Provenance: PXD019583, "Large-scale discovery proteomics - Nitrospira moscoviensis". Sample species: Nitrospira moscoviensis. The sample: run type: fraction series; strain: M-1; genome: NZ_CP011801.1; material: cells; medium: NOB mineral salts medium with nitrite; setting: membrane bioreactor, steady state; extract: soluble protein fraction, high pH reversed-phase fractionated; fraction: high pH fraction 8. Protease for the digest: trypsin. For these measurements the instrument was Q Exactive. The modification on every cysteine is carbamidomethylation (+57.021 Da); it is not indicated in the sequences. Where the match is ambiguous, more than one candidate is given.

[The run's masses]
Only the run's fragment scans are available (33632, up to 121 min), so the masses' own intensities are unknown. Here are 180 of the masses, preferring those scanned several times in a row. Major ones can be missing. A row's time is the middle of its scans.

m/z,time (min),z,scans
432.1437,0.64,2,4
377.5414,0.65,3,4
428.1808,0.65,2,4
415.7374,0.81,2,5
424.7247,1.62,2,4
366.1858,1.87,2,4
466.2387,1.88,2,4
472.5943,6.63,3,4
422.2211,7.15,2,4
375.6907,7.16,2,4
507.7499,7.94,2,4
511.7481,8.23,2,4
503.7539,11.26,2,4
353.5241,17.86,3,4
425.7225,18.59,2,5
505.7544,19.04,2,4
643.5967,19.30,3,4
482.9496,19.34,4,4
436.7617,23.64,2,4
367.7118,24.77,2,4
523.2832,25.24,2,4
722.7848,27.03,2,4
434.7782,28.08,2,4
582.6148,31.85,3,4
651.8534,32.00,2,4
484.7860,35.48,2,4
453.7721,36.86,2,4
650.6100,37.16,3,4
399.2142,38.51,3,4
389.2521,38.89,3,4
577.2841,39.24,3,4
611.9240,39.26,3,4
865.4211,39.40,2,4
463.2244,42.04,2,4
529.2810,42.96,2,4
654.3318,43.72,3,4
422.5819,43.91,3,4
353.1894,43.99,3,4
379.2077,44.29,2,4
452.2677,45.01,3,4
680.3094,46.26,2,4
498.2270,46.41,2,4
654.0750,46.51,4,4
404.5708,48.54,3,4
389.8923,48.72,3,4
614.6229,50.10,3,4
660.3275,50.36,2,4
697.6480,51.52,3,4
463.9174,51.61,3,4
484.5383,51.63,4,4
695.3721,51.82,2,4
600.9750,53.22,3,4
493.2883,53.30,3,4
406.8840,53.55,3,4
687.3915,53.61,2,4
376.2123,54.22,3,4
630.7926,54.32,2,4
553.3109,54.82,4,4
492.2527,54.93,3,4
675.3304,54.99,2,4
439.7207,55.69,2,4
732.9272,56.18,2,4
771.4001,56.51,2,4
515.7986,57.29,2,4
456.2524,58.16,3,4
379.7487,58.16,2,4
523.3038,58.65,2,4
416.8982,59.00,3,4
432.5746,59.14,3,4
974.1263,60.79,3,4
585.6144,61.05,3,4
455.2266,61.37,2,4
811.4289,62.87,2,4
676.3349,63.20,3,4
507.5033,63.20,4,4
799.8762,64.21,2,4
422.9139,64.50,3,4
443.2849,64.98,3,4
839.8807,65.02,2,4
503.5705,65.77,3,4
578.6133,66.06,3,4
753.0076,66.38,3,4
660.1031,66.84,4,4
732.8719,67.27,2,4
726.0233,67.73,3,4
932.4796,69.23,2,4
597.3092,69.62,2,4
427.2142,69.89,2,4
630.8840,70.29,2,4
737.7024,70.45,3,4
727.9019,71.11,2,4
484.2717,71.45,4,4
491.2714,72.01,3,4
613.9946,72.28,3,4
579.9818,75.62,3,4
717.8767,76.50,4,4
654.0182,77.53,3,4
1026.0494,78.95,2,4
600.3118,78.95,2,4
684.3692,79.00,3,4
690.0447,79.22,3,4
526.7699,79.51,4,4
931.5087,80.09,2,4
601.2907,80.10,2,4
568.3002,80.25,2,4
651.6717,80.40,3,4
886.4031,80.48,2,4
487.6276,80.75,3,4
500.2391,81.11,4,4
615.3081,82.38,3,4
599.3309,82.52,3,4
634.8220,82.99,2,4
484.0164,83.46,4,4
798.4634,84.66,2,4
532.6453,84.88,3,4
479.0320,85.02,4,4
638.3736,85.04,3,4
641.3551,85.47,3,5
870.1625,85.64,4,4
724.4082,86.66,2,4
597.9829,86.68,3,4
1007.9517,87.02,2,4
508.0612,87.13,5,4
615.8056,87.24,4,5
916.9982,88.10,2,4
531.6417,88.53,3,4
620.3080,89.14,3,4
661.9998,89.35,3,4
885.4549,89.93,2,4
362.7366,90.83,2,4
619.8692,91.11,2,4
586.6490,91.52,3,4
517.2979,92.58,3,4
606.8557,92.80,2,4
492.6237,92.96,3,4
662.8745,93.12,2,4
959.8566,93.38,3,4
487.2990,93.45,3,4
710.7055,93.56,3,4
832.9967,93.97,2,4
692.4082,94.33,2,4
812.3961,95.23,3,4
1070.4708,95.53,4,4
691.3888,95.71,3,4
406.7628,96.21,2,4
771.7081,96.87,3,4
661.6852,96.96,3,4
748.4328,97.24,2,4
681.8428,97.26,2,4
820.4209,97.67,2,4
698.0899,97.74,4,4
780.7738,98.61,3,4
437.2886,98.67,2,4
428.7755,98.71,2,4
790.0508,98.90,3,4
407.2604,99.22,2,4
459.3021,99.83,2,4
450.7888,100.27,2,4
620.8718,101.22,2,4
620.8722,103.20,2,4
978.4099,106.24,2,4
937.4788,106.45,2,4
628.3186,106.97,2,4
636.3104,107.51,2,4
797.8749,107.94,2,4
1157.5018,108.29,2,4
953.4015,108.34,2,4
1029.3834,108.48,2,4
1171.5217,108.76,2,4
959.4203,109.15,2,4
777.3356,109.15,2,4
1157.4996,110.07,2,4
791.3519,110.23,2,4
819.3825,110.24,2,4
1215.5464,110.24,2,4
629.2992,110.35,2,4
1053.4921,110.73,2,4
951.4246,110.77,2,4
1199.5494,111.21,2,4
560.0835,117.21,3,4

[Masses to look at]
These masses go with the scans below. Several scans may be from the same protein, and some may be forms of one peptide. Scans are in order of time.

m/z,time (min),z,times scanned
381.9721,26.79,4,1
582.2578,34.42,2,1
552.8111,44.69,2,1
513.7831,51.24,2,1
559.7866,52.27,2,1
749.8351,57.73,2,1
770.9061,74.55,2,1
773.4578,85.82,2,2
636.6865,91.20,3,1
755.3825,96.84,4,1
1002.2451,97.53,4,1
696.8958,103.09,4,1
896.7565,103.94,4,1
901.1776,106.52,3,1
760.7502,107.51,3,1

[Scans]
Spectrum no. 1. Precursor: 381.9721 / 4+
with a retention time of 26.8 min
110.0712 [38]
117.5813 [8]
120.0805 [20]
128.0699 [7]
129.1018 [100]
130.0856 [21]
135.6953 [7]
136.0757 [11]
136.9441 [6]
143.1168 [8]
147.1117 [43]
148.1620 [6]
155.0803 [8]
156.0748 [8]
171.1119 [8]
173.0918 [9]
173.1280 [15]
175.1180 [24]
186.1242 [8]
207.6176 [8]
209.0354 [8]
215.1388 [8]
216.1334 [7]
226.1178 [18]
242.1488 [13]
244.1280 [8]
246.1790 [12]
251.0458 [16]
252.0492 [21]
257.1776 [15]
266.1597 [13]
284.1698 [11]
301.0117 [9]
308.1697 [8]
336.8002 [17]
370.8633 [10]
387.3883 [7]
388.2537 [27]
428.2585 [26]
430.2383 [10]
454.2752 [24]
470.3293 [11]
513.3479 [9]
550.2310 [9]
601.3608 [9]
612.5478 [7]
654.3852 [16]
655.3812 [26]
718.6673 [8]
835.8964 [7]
Potential peptides:
#1 SKAEIDKVSLGLHK (fairly confident)
From: Elongation factor G (fusA, A0A0K2GC98)
Annotation: 110.0712 -> immonium H | 129.1018 -> y1-H2O+ | 130.0856 -> y1-NH3+ | 147.1117 -> y1+ | 216.1334 -> b2+ | 266.1597 -> y2-H2O+ | 284.1698 -> y2+ | 308.1697 -> int. GLH | 454.2752 -> y4+ | 654.3852 -> y6+ | 655.3812 -> y12++

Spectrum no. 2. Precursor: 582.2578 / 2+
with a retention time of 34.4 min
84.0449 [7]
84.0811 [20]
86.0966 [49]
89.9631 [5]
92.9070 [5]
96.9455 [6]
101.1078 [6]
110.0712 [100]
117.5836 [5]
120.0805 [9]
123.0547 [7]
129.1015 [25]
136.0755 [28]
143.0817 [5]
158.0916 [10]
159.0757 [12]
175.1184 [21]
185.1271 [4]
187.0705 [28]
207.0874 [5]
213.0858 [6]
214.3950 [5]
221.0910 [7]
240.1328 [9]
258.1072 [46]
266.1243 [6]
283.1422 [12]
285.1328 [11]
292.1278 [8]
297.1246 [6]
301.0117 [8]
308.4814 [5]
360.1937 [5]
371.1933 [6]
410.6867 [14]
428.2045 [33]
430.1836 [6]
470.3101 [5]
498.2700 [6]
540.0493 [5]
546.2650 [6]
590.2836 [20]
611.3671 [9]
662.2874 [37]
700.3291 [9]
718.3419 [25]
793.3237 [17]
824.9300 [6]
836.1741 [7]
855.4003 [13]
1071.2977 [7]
Potential peptides:
#1 DAALMPECTR (confident)
From: Pyridoxamine 5'-phosphate oxidase putative domain-containing protein (NITMOv2_0463, A0A0K2G7S5)
Annotation: 84.0449 -> immonium E-H2O | 86.0966 -> immonium L/I | 158.0916 -> y1-NH3+ | 159.0757 -> a2+ | 175.1184 -> y1+ | 187.0705 -> b2+ | 258.1072 -> b3+ | 371.1933 -> b4+ | 662.2874 -> y5+ | 793.3237 -> y6+

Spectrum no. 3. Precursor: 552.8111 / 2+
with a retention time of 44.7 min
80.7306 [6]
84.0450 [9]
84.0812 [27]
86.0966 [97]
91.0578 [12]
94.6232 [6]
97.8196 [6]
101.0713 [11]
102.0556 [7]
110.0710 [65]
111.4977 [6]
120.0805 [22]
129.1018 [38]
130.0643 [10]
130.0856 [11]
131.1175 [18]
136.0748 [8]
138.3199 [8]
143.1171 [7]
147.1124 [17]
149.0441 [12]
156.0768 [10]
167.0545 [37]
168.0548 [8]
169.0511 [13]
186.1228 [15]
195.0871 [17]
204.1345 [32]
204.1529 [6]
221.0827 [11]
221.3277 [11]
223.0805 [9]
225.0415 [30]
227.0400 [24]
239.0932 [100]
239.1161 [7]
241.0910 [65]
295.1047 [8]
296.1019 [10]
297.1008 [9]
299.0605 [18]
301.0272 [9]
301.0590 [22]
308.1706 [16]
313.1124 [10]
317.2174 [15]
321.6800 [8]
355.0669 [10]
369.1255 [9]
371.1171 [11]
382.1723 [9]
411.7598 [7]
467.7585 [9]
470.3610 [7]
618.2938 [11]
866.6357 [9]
Potential peptides:
#1 LGHFYAVLGK (confident)
From: Elongation factor G (fusA, A0A0K2GC98)
Annotation: 84.0812 -> immonium K-NH3 | 86.0966 -> immonium L/I | 110.0710 -> immonium H | 120.0805 -> immonium F | 129.1018 -> y1-H2O+ | 130.0856 -> y1-NH3+ | 136.0748 -> immonium Y | 143.1171 -> a2+ | 147.1124 -> y1+ | 186.1228 -> y2-H2O+ | 204.1345 -> y2+ | 308.1706 -> b3+ | 317.2174 -> y3+ | 382.1723 -> int. FYA | 467.7585 -> y8++

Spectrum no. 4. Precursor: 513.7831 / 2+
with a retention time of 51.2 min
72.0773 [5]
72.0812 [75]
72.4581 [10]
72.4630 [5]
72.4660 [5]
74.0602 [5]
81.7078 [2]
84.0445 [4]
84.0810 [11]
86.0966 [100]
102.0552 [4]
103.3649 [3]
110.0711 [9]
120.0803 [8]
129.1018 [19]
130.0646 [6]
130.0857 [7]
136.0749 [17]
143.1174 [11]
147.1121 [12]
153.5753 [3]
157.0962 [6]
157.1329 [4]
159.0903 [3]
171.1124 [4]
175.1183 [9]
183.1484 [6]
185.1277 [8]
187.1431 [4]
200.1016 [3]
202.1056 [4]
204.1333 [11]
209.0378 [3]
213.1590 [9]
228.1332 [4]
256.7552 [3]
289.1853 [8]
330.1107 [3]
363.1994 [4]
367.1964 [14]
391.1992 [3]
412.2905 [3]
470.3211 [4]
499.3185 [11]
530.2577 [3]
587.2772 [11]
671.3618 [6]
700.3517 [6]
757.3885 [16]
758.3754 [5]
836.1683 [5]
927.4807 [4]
Potential peptides:
#1 VGIGLGYYGK (confident)
From: HD-GYP domain-containing protein (NITMOv2_1853, A0A0K2GBE7)
Annotation: 72.0812 -> immonium V | 84.0810 -> immonium K-NH3 | 86.0966 -> immonium L/I | 129.1018 -> a2+ | 130.0857 -> y1-NH3+ | 136.0749 -> immonium Y | 143.1174 -> int. GI-CO | 147.1121 -> y1+ | 157.0962 -> b2+ | 171.1124 -> int. GI | 204.1333 -> y2+ | 228.1332 -> int. GIG | 367.1964 -> y3+ | 530.2577 -> y4+ | 587.2772 -> y5+ | 757.3885 -> y7+ | 927.4807 -> y9+

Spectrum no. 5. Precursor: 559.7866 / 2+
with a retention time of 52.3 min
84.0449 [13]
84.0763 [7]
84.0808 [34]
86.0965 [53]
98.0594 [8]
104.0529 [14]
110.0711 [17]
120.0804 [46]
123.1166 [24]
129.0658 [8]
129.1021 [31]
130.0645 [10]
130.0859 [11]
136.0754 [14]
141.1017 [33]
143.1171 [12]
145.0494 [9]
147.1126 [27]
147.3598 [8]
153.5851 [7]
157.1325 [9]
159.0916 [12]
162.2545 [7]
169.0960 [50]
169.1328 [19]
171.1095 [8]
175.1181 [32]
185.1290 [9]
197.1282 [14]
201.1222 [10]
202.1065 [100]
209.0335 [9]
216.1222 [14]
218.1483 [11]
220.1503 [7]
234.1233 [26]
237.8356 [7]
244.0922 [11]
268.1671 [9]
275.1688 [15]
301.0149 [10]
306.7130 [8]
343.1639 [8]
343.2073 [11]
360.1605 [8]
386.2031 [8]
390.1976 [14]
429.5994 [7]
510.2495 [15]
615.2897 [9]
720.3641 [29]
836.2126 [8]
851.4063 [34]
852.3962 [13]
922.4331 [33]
Potential peptides:
#1 VPAMTEMLAR (confident)
From: HD-GYP domain-containing protein (NITMOv2_1853, A0A0K2GBE7)
Annotation: 84.0449 -> immonium E-H2O | 86.0965 -> immonium L/I | 104.0529 -> immonium M | 169.1328 -> a2+ | 175.1181 -> y1+ | 197.1282 -> b2+ | 268.1671 -> b3+ | 510.2495 -> y9++ | 720.3641 -> y6+ | 851.4063 -> y7+ | 922.4331 -> y8+

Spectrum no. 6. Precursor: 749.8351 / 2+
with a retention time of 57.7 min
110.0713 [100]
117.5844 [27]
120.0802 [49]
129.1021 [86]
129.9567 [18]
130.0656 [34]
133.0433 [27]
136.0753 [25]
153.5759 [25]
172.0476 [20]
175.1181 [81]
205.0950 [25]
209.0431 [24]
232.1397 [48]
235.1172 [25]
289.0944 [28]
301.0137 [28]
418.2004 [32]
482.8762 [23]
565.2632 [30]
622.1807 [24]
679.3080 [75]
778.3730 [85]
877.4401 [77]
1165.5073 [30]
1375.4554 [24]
Potential peptides:
#1 FGECQVVNFGEGR (confident)
From: S-adenosylmethionine decarboxylase (NITMOv2_0590, A0A0K2G7S7)
Annotation: 120.0802 -> immonium F | 133.0433 -> immonium C(cam) | 175.1181 -> y1+ | 205.0950 -> b2+ | 232.1397 -> y2+ | 289.0944 -> int. CQ | 418.2004 -> y4+ | 565.2632 -> y5+ | 679.3080 -> y6+ | 778.3730 -> y7+ | 877.4401 -> y8+ | 1165.5073 -> y10+

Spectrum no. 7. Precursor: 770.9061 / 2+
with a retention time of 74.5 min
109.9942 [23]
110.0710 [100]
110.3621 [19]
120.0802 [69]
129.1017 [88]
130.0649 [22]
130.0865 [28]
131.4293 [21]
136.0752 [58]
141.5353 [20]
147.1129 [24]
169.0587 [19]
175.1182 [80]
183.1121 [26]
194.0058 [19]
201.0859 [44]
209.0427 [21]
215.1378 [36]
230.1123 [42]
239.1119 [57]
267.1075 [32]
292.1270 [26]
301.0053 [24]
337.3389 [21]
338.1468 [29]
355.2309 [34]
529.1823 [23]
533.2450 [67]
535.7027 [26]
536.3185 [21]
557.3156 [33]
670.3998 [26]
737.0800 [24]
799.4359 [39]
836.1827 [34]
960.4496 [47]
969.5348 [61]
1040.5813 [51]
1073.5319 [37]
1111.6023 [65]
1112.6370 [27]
Potential peptides:
#1 EATQAAGIELPVWR (confident)
From: Putative Phosphoglycolate phosphatase (NITMOv2_2001, A0A0K2GBU9)
Annotation: 175.1182 -> y1+ | 201.0859 -> b2+ | 557.3156 -> y4+ | 670.3998 -> y5+ | 799.4359 -> y6+ | 1040.5813 -> y9+

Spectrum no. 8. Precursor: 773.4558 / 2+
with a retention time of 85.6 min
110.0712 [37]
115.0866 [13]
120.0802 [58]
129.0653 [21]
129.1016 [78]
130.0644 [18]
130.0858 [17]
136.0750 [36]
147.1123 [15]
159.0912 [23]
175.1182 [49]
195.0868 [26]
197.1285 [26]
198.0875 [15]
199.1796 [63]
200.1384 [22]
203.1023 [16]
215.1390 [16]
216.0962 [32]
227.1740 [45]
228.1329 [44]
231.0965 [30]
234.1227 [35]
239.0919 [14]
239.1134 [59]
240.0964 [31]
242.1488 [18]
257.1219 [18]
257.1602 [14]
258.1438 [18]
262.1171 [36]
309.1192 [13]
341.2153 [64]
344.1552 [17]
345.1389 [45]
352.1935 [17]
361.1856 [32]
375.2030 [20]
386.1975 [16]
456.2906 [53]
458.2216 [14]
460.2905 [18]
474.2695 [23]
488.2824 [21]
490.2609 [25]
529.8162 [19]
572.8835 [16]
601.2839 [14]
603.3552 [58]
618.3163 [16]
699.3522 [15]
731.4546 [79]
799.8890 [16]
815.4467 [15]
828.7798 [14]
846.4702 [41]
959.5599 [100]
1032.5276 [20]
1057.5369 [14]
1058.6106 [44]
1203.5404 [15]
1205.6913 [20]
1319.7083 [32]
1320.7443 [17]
Potential peptides:
#1 ILNFVLDKFPLAR (confident)
From: Carrier domain-containing protein (NITMOv2_3387, A0A0K2GFZ8)
Annotation: 120.0802 -> immonium F | 175.1182 -> y1+ | 199.1796 -> a2+ | 227.1740 -> b2+ | 341.2153 -> b3+ | 361.1856 -> int. NFV | 456.2906 -> y4+ | 460.2905 -> a4+ | 474.2695 -> int. LNFV | 488.2824 -> b4+ | 529.8162 -> y9++ | 603.3552 -> y5+ | 731.4546 -> y6+ | 846.4702 -> y7+ | 959.5599 -> y8+ | 1205.6913 -> y10+

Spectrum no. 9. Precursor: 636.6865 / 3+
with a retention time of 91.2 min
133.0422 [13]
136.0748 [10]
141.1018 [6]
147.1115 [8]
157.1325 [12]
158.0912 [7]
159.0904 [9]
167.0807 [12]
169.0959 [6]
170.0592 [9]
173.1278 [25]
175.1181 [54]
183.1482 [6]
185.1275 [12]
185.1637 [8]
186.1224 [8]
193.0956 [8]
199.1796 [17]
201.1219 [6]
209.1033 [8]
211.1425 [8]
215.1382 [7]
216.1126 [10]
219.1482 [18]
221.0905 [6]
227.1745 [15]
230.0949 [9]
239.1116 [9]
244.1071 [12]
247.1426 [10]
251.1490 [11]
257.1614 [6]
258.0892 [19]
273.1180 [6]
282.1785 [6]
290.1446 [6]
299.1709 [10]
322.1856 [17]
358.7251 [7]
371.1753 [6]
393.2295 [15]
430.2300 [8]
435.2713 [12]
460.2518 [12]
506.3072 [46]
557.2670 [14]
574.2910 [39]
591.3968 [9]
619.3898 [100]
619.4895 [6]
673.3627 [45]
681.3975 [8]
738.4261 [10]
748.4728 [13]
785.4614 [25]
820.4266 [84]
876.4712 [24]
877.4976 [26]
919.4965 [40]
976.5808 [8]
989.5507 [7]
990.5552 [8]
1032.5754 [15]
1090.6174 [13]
Potential peptides:
#1 IHALALPCLVFVNGLDR (confident)
From: Elongation factor G (fusA, A0A0K2GC98)
Annotation: 133.0422 -> immonium C(cam) | 157.1325 -> int. AL-CO | 158.0912 -> y1-NH3+ | 175.1181 -> y1+ | 183.1482 -> int. LP-CO | 185.1275 -> int. AL | 209.1033 -> int. HA | 211.1425 -> int. LP | 219.1482 -> int. VF-CO | 230.0949 -> int. PC-CO | 247.1426 -> int. VF | 251.1490 -> b2+ | 258.0892 -> int. PC | 273.1180 -> y2-NH3+ | 282.1785 -> int. ALP | 290.1446 -> y2+ | 322.1856 -> b3+ | 358.7251 -> b7++ | 371.1753 -> int. LPC | 435.2713 -> b4+ | 460.2518 -> y4+ | 506.3072 -> b5+ | 557.2670 -> y5-NH3+ | 574.2910 -> y5+ | 591.3968 -> a6+ | 619.3898 -> b6+ | 673.3627 -> y6+ | 820.4266 -> y7+ | 876.4712 -> b8+ | 919.4965 -> y8+ | 989.5507 -> b9+ | 990.5552 -> b9+ 13C | 1032.5754 -> y9+

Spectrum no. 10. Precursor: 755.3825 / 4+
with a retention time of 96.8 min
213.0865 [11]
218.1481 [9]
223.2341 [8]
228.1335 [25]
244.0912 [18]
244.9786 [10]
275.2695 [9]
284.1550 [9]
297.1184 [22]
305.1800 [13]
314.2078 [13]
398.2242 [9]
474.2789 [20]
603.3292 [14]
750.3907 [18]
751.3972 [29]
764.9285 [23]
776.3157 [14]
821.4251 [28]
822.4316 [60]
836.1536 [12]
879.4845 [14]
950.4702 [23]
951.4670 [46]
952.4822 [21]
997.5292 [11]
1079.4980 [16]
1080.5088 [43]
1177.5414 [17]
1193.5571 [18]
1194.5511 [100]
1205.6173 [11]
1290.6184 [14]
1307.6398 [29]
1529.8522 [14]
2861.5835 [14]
Potential peptides:
#1 EQGAQDFVTASQLDPILAHLEALHESAK (fairly confident)
From: HD-GYP domain-containing protein (NITMOv2_1853, A0A0K2GBE7)
Annotation: 218.1481 -> y2+ | 297.1184 -> b3-H2O+ | 305.1800 -> y3+ | 764.9285 -> y14++ | 776.3157 -> b7+ | 822.4316 -> y15++ | 997.5292 -> y9+ | 1205.6173 -> y11+
Further peaks fit a co-eluting peptide: SLLNEEAFEWLR/2 at m/z 753.88, with 314.2078 -> b3+ | 474.2789 -> y3+ | 750.3907 -> y5+ | 821.4251 -> y6+ | 950.4702 -> y7+ | 1193.5571 -> y9+

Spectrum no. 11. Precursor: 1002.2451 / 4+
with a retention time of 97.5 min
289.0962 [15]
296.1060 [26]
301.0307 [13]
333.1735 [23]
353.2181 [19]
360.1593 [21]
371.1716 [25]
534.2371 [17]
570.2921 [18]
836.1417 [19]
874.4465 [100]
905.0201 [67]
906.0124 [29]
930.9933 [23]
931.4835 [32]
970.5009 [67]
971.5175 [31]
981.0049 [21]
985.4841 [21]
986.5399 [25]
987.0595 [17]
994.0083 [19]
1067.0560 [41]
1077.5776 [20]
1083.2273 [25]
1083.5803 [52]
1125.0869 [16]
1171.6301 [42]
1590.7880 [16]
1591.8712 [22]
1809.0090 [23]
Potential peptides:
#1 LKDTQAGDTLCQESDPICYPGLDLPRPVLSFAIDAK via the M+2 peak (tentative)
From: Elongation factor G (fusA, A0A0K2GC98), if the peptide is right
Annotation: 333.1735 -> y3+ | 986.5399 -> y18++ | 1171.6301 -> y21++ | 1809.0090 -> y17+

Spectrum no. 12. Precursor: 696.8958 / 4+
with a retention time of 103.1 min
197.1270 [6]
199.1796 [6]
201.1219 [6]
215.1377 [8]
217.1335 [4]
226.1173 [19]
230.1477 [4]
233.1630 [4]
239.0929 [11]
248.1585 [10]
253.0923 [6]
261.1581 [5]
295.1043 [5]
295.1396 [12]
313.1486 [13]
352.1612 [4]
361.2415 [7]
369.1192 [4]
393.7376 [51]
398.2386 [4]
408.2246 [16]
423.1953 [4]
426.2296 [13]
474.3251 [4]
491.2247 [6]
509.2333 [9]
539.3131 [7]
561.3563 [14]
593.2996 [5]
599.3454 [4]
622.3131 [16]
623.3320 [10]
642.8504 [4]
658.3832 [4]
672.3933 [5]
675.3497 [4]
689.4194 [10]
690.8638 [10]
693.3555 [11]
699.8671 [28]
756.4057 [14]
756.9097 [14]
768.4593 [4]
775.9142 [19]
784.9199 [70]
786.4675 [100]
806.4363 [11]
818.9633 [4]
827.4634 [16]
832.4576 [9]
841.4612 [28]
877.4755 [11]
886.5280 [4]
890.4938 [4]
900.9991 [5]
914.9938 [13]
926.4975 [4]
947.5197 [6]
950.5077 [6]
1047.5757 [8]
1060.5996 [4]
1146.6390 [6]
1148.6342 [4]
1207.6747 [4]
Potential peptides:
#1 ELEHLALAGLVHDIGLFAVPQSILTK (confident)
From: HD-GYP domain-containing protein (NITMOv2_1853, A0A0K2GBE7)
Annotation: 197.1270 -> int. VP | 201.1219 -> int. SI | 215.1377 -> a2+ | 226.1173 -> int. PQ | 230.1477 -> y2-H2O+ | 233.1630 -> int. LF-CO | 248.1585 -> y2+ | 253.0923 -> int. HD | 261.1581 -> int. LF | 295.1396 -> int. PQS-H2O | 313.1486 -> int. PQS | 352.1612 -> int. VHD | 361.2415 -> y3+ | 393.7376 -> y7++ | 423.1953 -> int. HDIG | 426.2296 -> int. PQSI | 474.3251 -> y4+ | 491.2247 -> b4-H2O+ | 509.2333 -> b4+ | 539.3131 -> int. PQSIL | 561.3563 -> y5+ | 622.3131 -> b5+ | 672.3933 -> y6-NH3+ | 689.4194 -> y6+ | 690.8638 -> b13-H2O++ | 693.3555 -> b6+ | 699.8671 -> b13++ | 756.4057 -> b14++ | 756.9097 -> b14++ 13C | 768.4593 -> y7-H2O+ | 775.9142 -> b15-H2O++ | 784.9199 -> b15++ | 786.4675 -> y7+ | 806.4363 -> b7+ | 832.4576 -> b16-H2O++ | 841.4612 -> b16++ | 877.4755 -> b8+ | 914.9938 -> b17++ | 950.5077 -> b18++ | 1047.5757 -> b10+ | 1146.6390 -> b11+

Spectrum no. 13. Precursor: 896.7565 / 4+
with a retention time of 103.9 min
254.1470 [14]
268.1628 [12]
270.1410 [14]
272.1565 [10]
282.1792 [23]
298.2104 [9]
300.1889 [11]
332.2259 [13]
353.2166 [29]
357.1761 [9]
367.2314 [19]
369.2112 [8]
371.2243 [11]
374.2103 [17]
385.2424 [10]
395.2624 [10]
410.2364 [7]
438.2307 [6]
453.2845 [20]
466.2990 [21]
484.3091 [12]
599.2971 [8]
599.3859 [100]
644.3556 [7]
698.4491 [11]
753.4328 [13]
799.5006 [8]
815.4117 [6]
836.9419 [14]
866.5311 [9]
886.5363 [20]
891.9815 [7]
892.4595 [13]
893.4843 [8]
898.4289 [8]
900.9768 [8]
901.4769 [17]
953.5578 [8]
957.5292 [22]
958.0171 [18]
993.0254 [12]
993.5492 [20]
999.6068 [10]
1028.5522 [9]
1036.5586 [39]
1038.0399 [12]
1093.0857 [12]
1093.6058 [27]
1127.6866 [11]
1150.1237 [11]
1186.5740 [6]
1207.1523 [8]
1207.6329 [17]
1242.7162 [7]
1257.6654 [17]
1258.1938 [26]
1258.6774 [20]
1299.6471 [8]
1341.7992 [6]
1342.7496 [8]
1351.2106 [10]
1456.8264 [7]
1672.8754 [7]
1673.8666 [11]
Potential peptides:
#1 LALSVLSSLSVTDLLSAIQSEDVDKLSTVPGIGKK (confident)
From: Holliday junction branch migration complex subunit RuvA (ruvA, A0A0K2G854)
Annotation: 254.1470 -> int. VPG | 268.1628 -> int. PGI | 272.1565 -> int. ALS | 282.1792 -> int. LSV-H2O | 298.2104 -> b3+ | 300.1889 -> int. LSV | 332.2259 -> y3+ | 367.2314 -> b4-H2O+ | 371.2243 -> int. ALSV | 385.2424 -> b4+ | 466.2990 -> b5-H2O+ | 484.3091 -> b5+ | 599.3859 -> y6+ | 698.4491 -> y7+ | 753.4328 -> b8-H2O+ | 799.5006 -> y8+ | 836.9419 -> y16++ | 866.5311 -> b9-H2O+ | 886.5363 -> y9+ | 891.9815 -> y17-H2O++ | 892.4595 -> y17-NH3++ | 900.9768 -> y17++ | 901.4769 -> y17++ 13C | 953.5578 -> b10-H2O+ | 957.5292 -> y18++ | 993.0254 -> y19++ | 999.6068 -> y10+ | 1036.5586 -> y20++ | 1093.0857 -> y21++ | 1207.1523 -> y23++ | 1242.7162 -> y12+ | 1257.6654 -> y24++ | 1341.7992 -> y13+ | 1456.8264 -> y14+ | 1672.8754 -> y16+ | 1673.8666 -> y16+ 13C

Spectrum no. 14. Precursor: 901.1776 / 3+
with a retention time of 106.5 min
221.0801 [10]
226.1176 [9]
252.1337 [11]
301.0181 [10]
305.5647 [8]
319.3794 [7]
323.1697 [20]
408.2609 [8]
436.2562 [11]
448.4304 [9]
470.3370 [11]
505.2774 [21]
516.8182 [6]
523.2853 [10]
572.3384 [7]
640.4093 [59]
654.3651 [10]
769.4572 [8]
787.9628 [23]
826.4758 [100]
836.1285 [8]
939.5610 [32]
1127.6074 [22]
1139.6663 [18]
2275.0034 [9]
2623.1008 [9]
Potential peptides:
#1 WGTITINLLDPPGALSLLGEPLAALR (tentative)
From: Elongation factor G (fusA, A0A0K2GC98), if the peptide is right
Annotation: 226.1176 -> int. PGA | 252.1337 -> int. PPG | 323.1697 -> int. PPGA | 436.2562 -> int. PPGAL | 523.2853 -> int. PPGALS | 640.4093 -> y6+ | 654.3651 -> b6-H2O+ | 769.4572 -> y7+ | 787.9628 -> y16++ | 826.4758 -> y8+ | 939.5610 -> y9+ | 1127.6074 -> b10+ | 1139.6663 -> y11+

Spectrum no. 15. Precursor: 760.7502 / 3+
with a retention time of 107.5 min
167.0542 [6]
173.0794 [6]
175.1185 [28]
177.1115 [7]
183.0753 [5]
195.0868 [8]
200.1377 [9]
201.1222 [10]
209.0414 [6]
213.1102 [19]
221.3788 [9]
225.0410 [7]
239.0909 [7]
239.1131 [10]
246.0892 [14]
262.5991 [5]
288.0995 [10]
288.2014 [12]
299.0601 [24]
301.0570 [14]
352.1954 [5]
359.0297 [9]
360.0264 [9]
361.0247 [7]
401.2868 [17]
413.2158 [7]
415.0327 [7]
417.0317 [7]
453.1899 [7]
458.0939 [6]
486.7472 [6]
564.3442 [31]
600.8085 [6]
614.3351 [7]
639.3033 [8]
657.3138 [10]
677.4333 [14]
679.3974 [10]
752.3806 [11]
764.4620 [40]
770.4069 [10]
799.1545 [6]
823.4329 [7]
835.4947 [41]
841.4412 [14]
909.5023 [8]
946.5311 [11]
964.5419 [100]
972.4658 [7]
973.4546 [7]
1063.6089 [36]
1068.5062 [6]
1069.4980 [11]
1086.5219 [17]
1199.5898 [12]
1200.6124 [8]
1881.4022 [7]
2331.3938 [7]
Potential peptides: no confident match

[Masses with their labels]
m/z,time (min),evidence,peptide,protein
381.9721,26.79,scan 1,SKAEIDKVSLGLHK,fusA
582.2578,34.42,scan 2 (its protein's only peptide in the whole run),DAALMPECTR,Pyridoxamine 5'-phosphate oxidase putative domain-containing protein (A0A0K2G7S5) (rests on one peptide)
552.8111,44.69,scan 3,LGHFYAVLGK,fusA
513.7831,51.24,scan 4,VGIGLGYYGK,HD-GYP domain-containing protein (A0A0K2GBE7)
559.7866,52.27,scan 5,VPAMTEMLAR,HD-GYP domain-containing protein (A0A0K2GBE7)
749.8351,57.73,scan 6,FGECQVVNFGEGR,S-adenosylmethionine decarboxylase (A0A0K2G7S7)
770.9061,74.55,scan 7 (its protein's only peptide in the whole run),EATQAAGIELPVWR,Putative Phosphoglycolate phosphatase (A0A0K2GBU9) (rests on one peptide)
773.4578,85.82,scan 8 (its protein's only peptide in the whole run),ILNFVLDKFPLAR,Carrier domain-containing protein (A0A0K2GFZ8) (rests on one peptide)
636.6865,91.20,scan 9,IHALALPCLVFVNGLDR,fusA
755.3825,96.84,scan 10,EQGAQDFVTASQLDPILAHLEALHESAK,HD-GYP domain-containing protein (A0A0K2GBE7)
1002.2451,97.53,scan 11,LKDTQAGDTLCQESDPICYPGLDLPRPVLSFAIDAK via the M+2 peak (uncertain),"fusA, if the peptide is right"
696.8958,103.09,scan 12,ELEHLALAGLVHDIGLFAVPQSILTK,HD-GYP domain-containing protein (A0A0K2GBE7)
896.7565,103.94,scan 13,LALSVLSSLSVTDLLSAIQSEDVDKLSTVPGIGKK,ruvA
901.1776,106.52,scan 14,WGTITINLLDPPGALSLLGEPLAALR (uncertain),"fusA, if the peptide is right"
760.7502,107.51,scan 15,not assigned,-

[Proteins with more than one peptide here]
- Scans 1, 3 and 9: 3 peptides of Elongation factor G (fusA, A0A0K2GC98). These scans cover residues 122-138, 352-361 and 416-429 of its 700 residues. Scans 11 and 14 may belong here too.
- Scans 4, 5, 10 and 12: 4 peptides of HD-GYP domain-containing protein (NITMOv2_1853, A0A0K2GBE7). These scans cover residues 73-108, 587-596 and 599-626 of its 693 residues.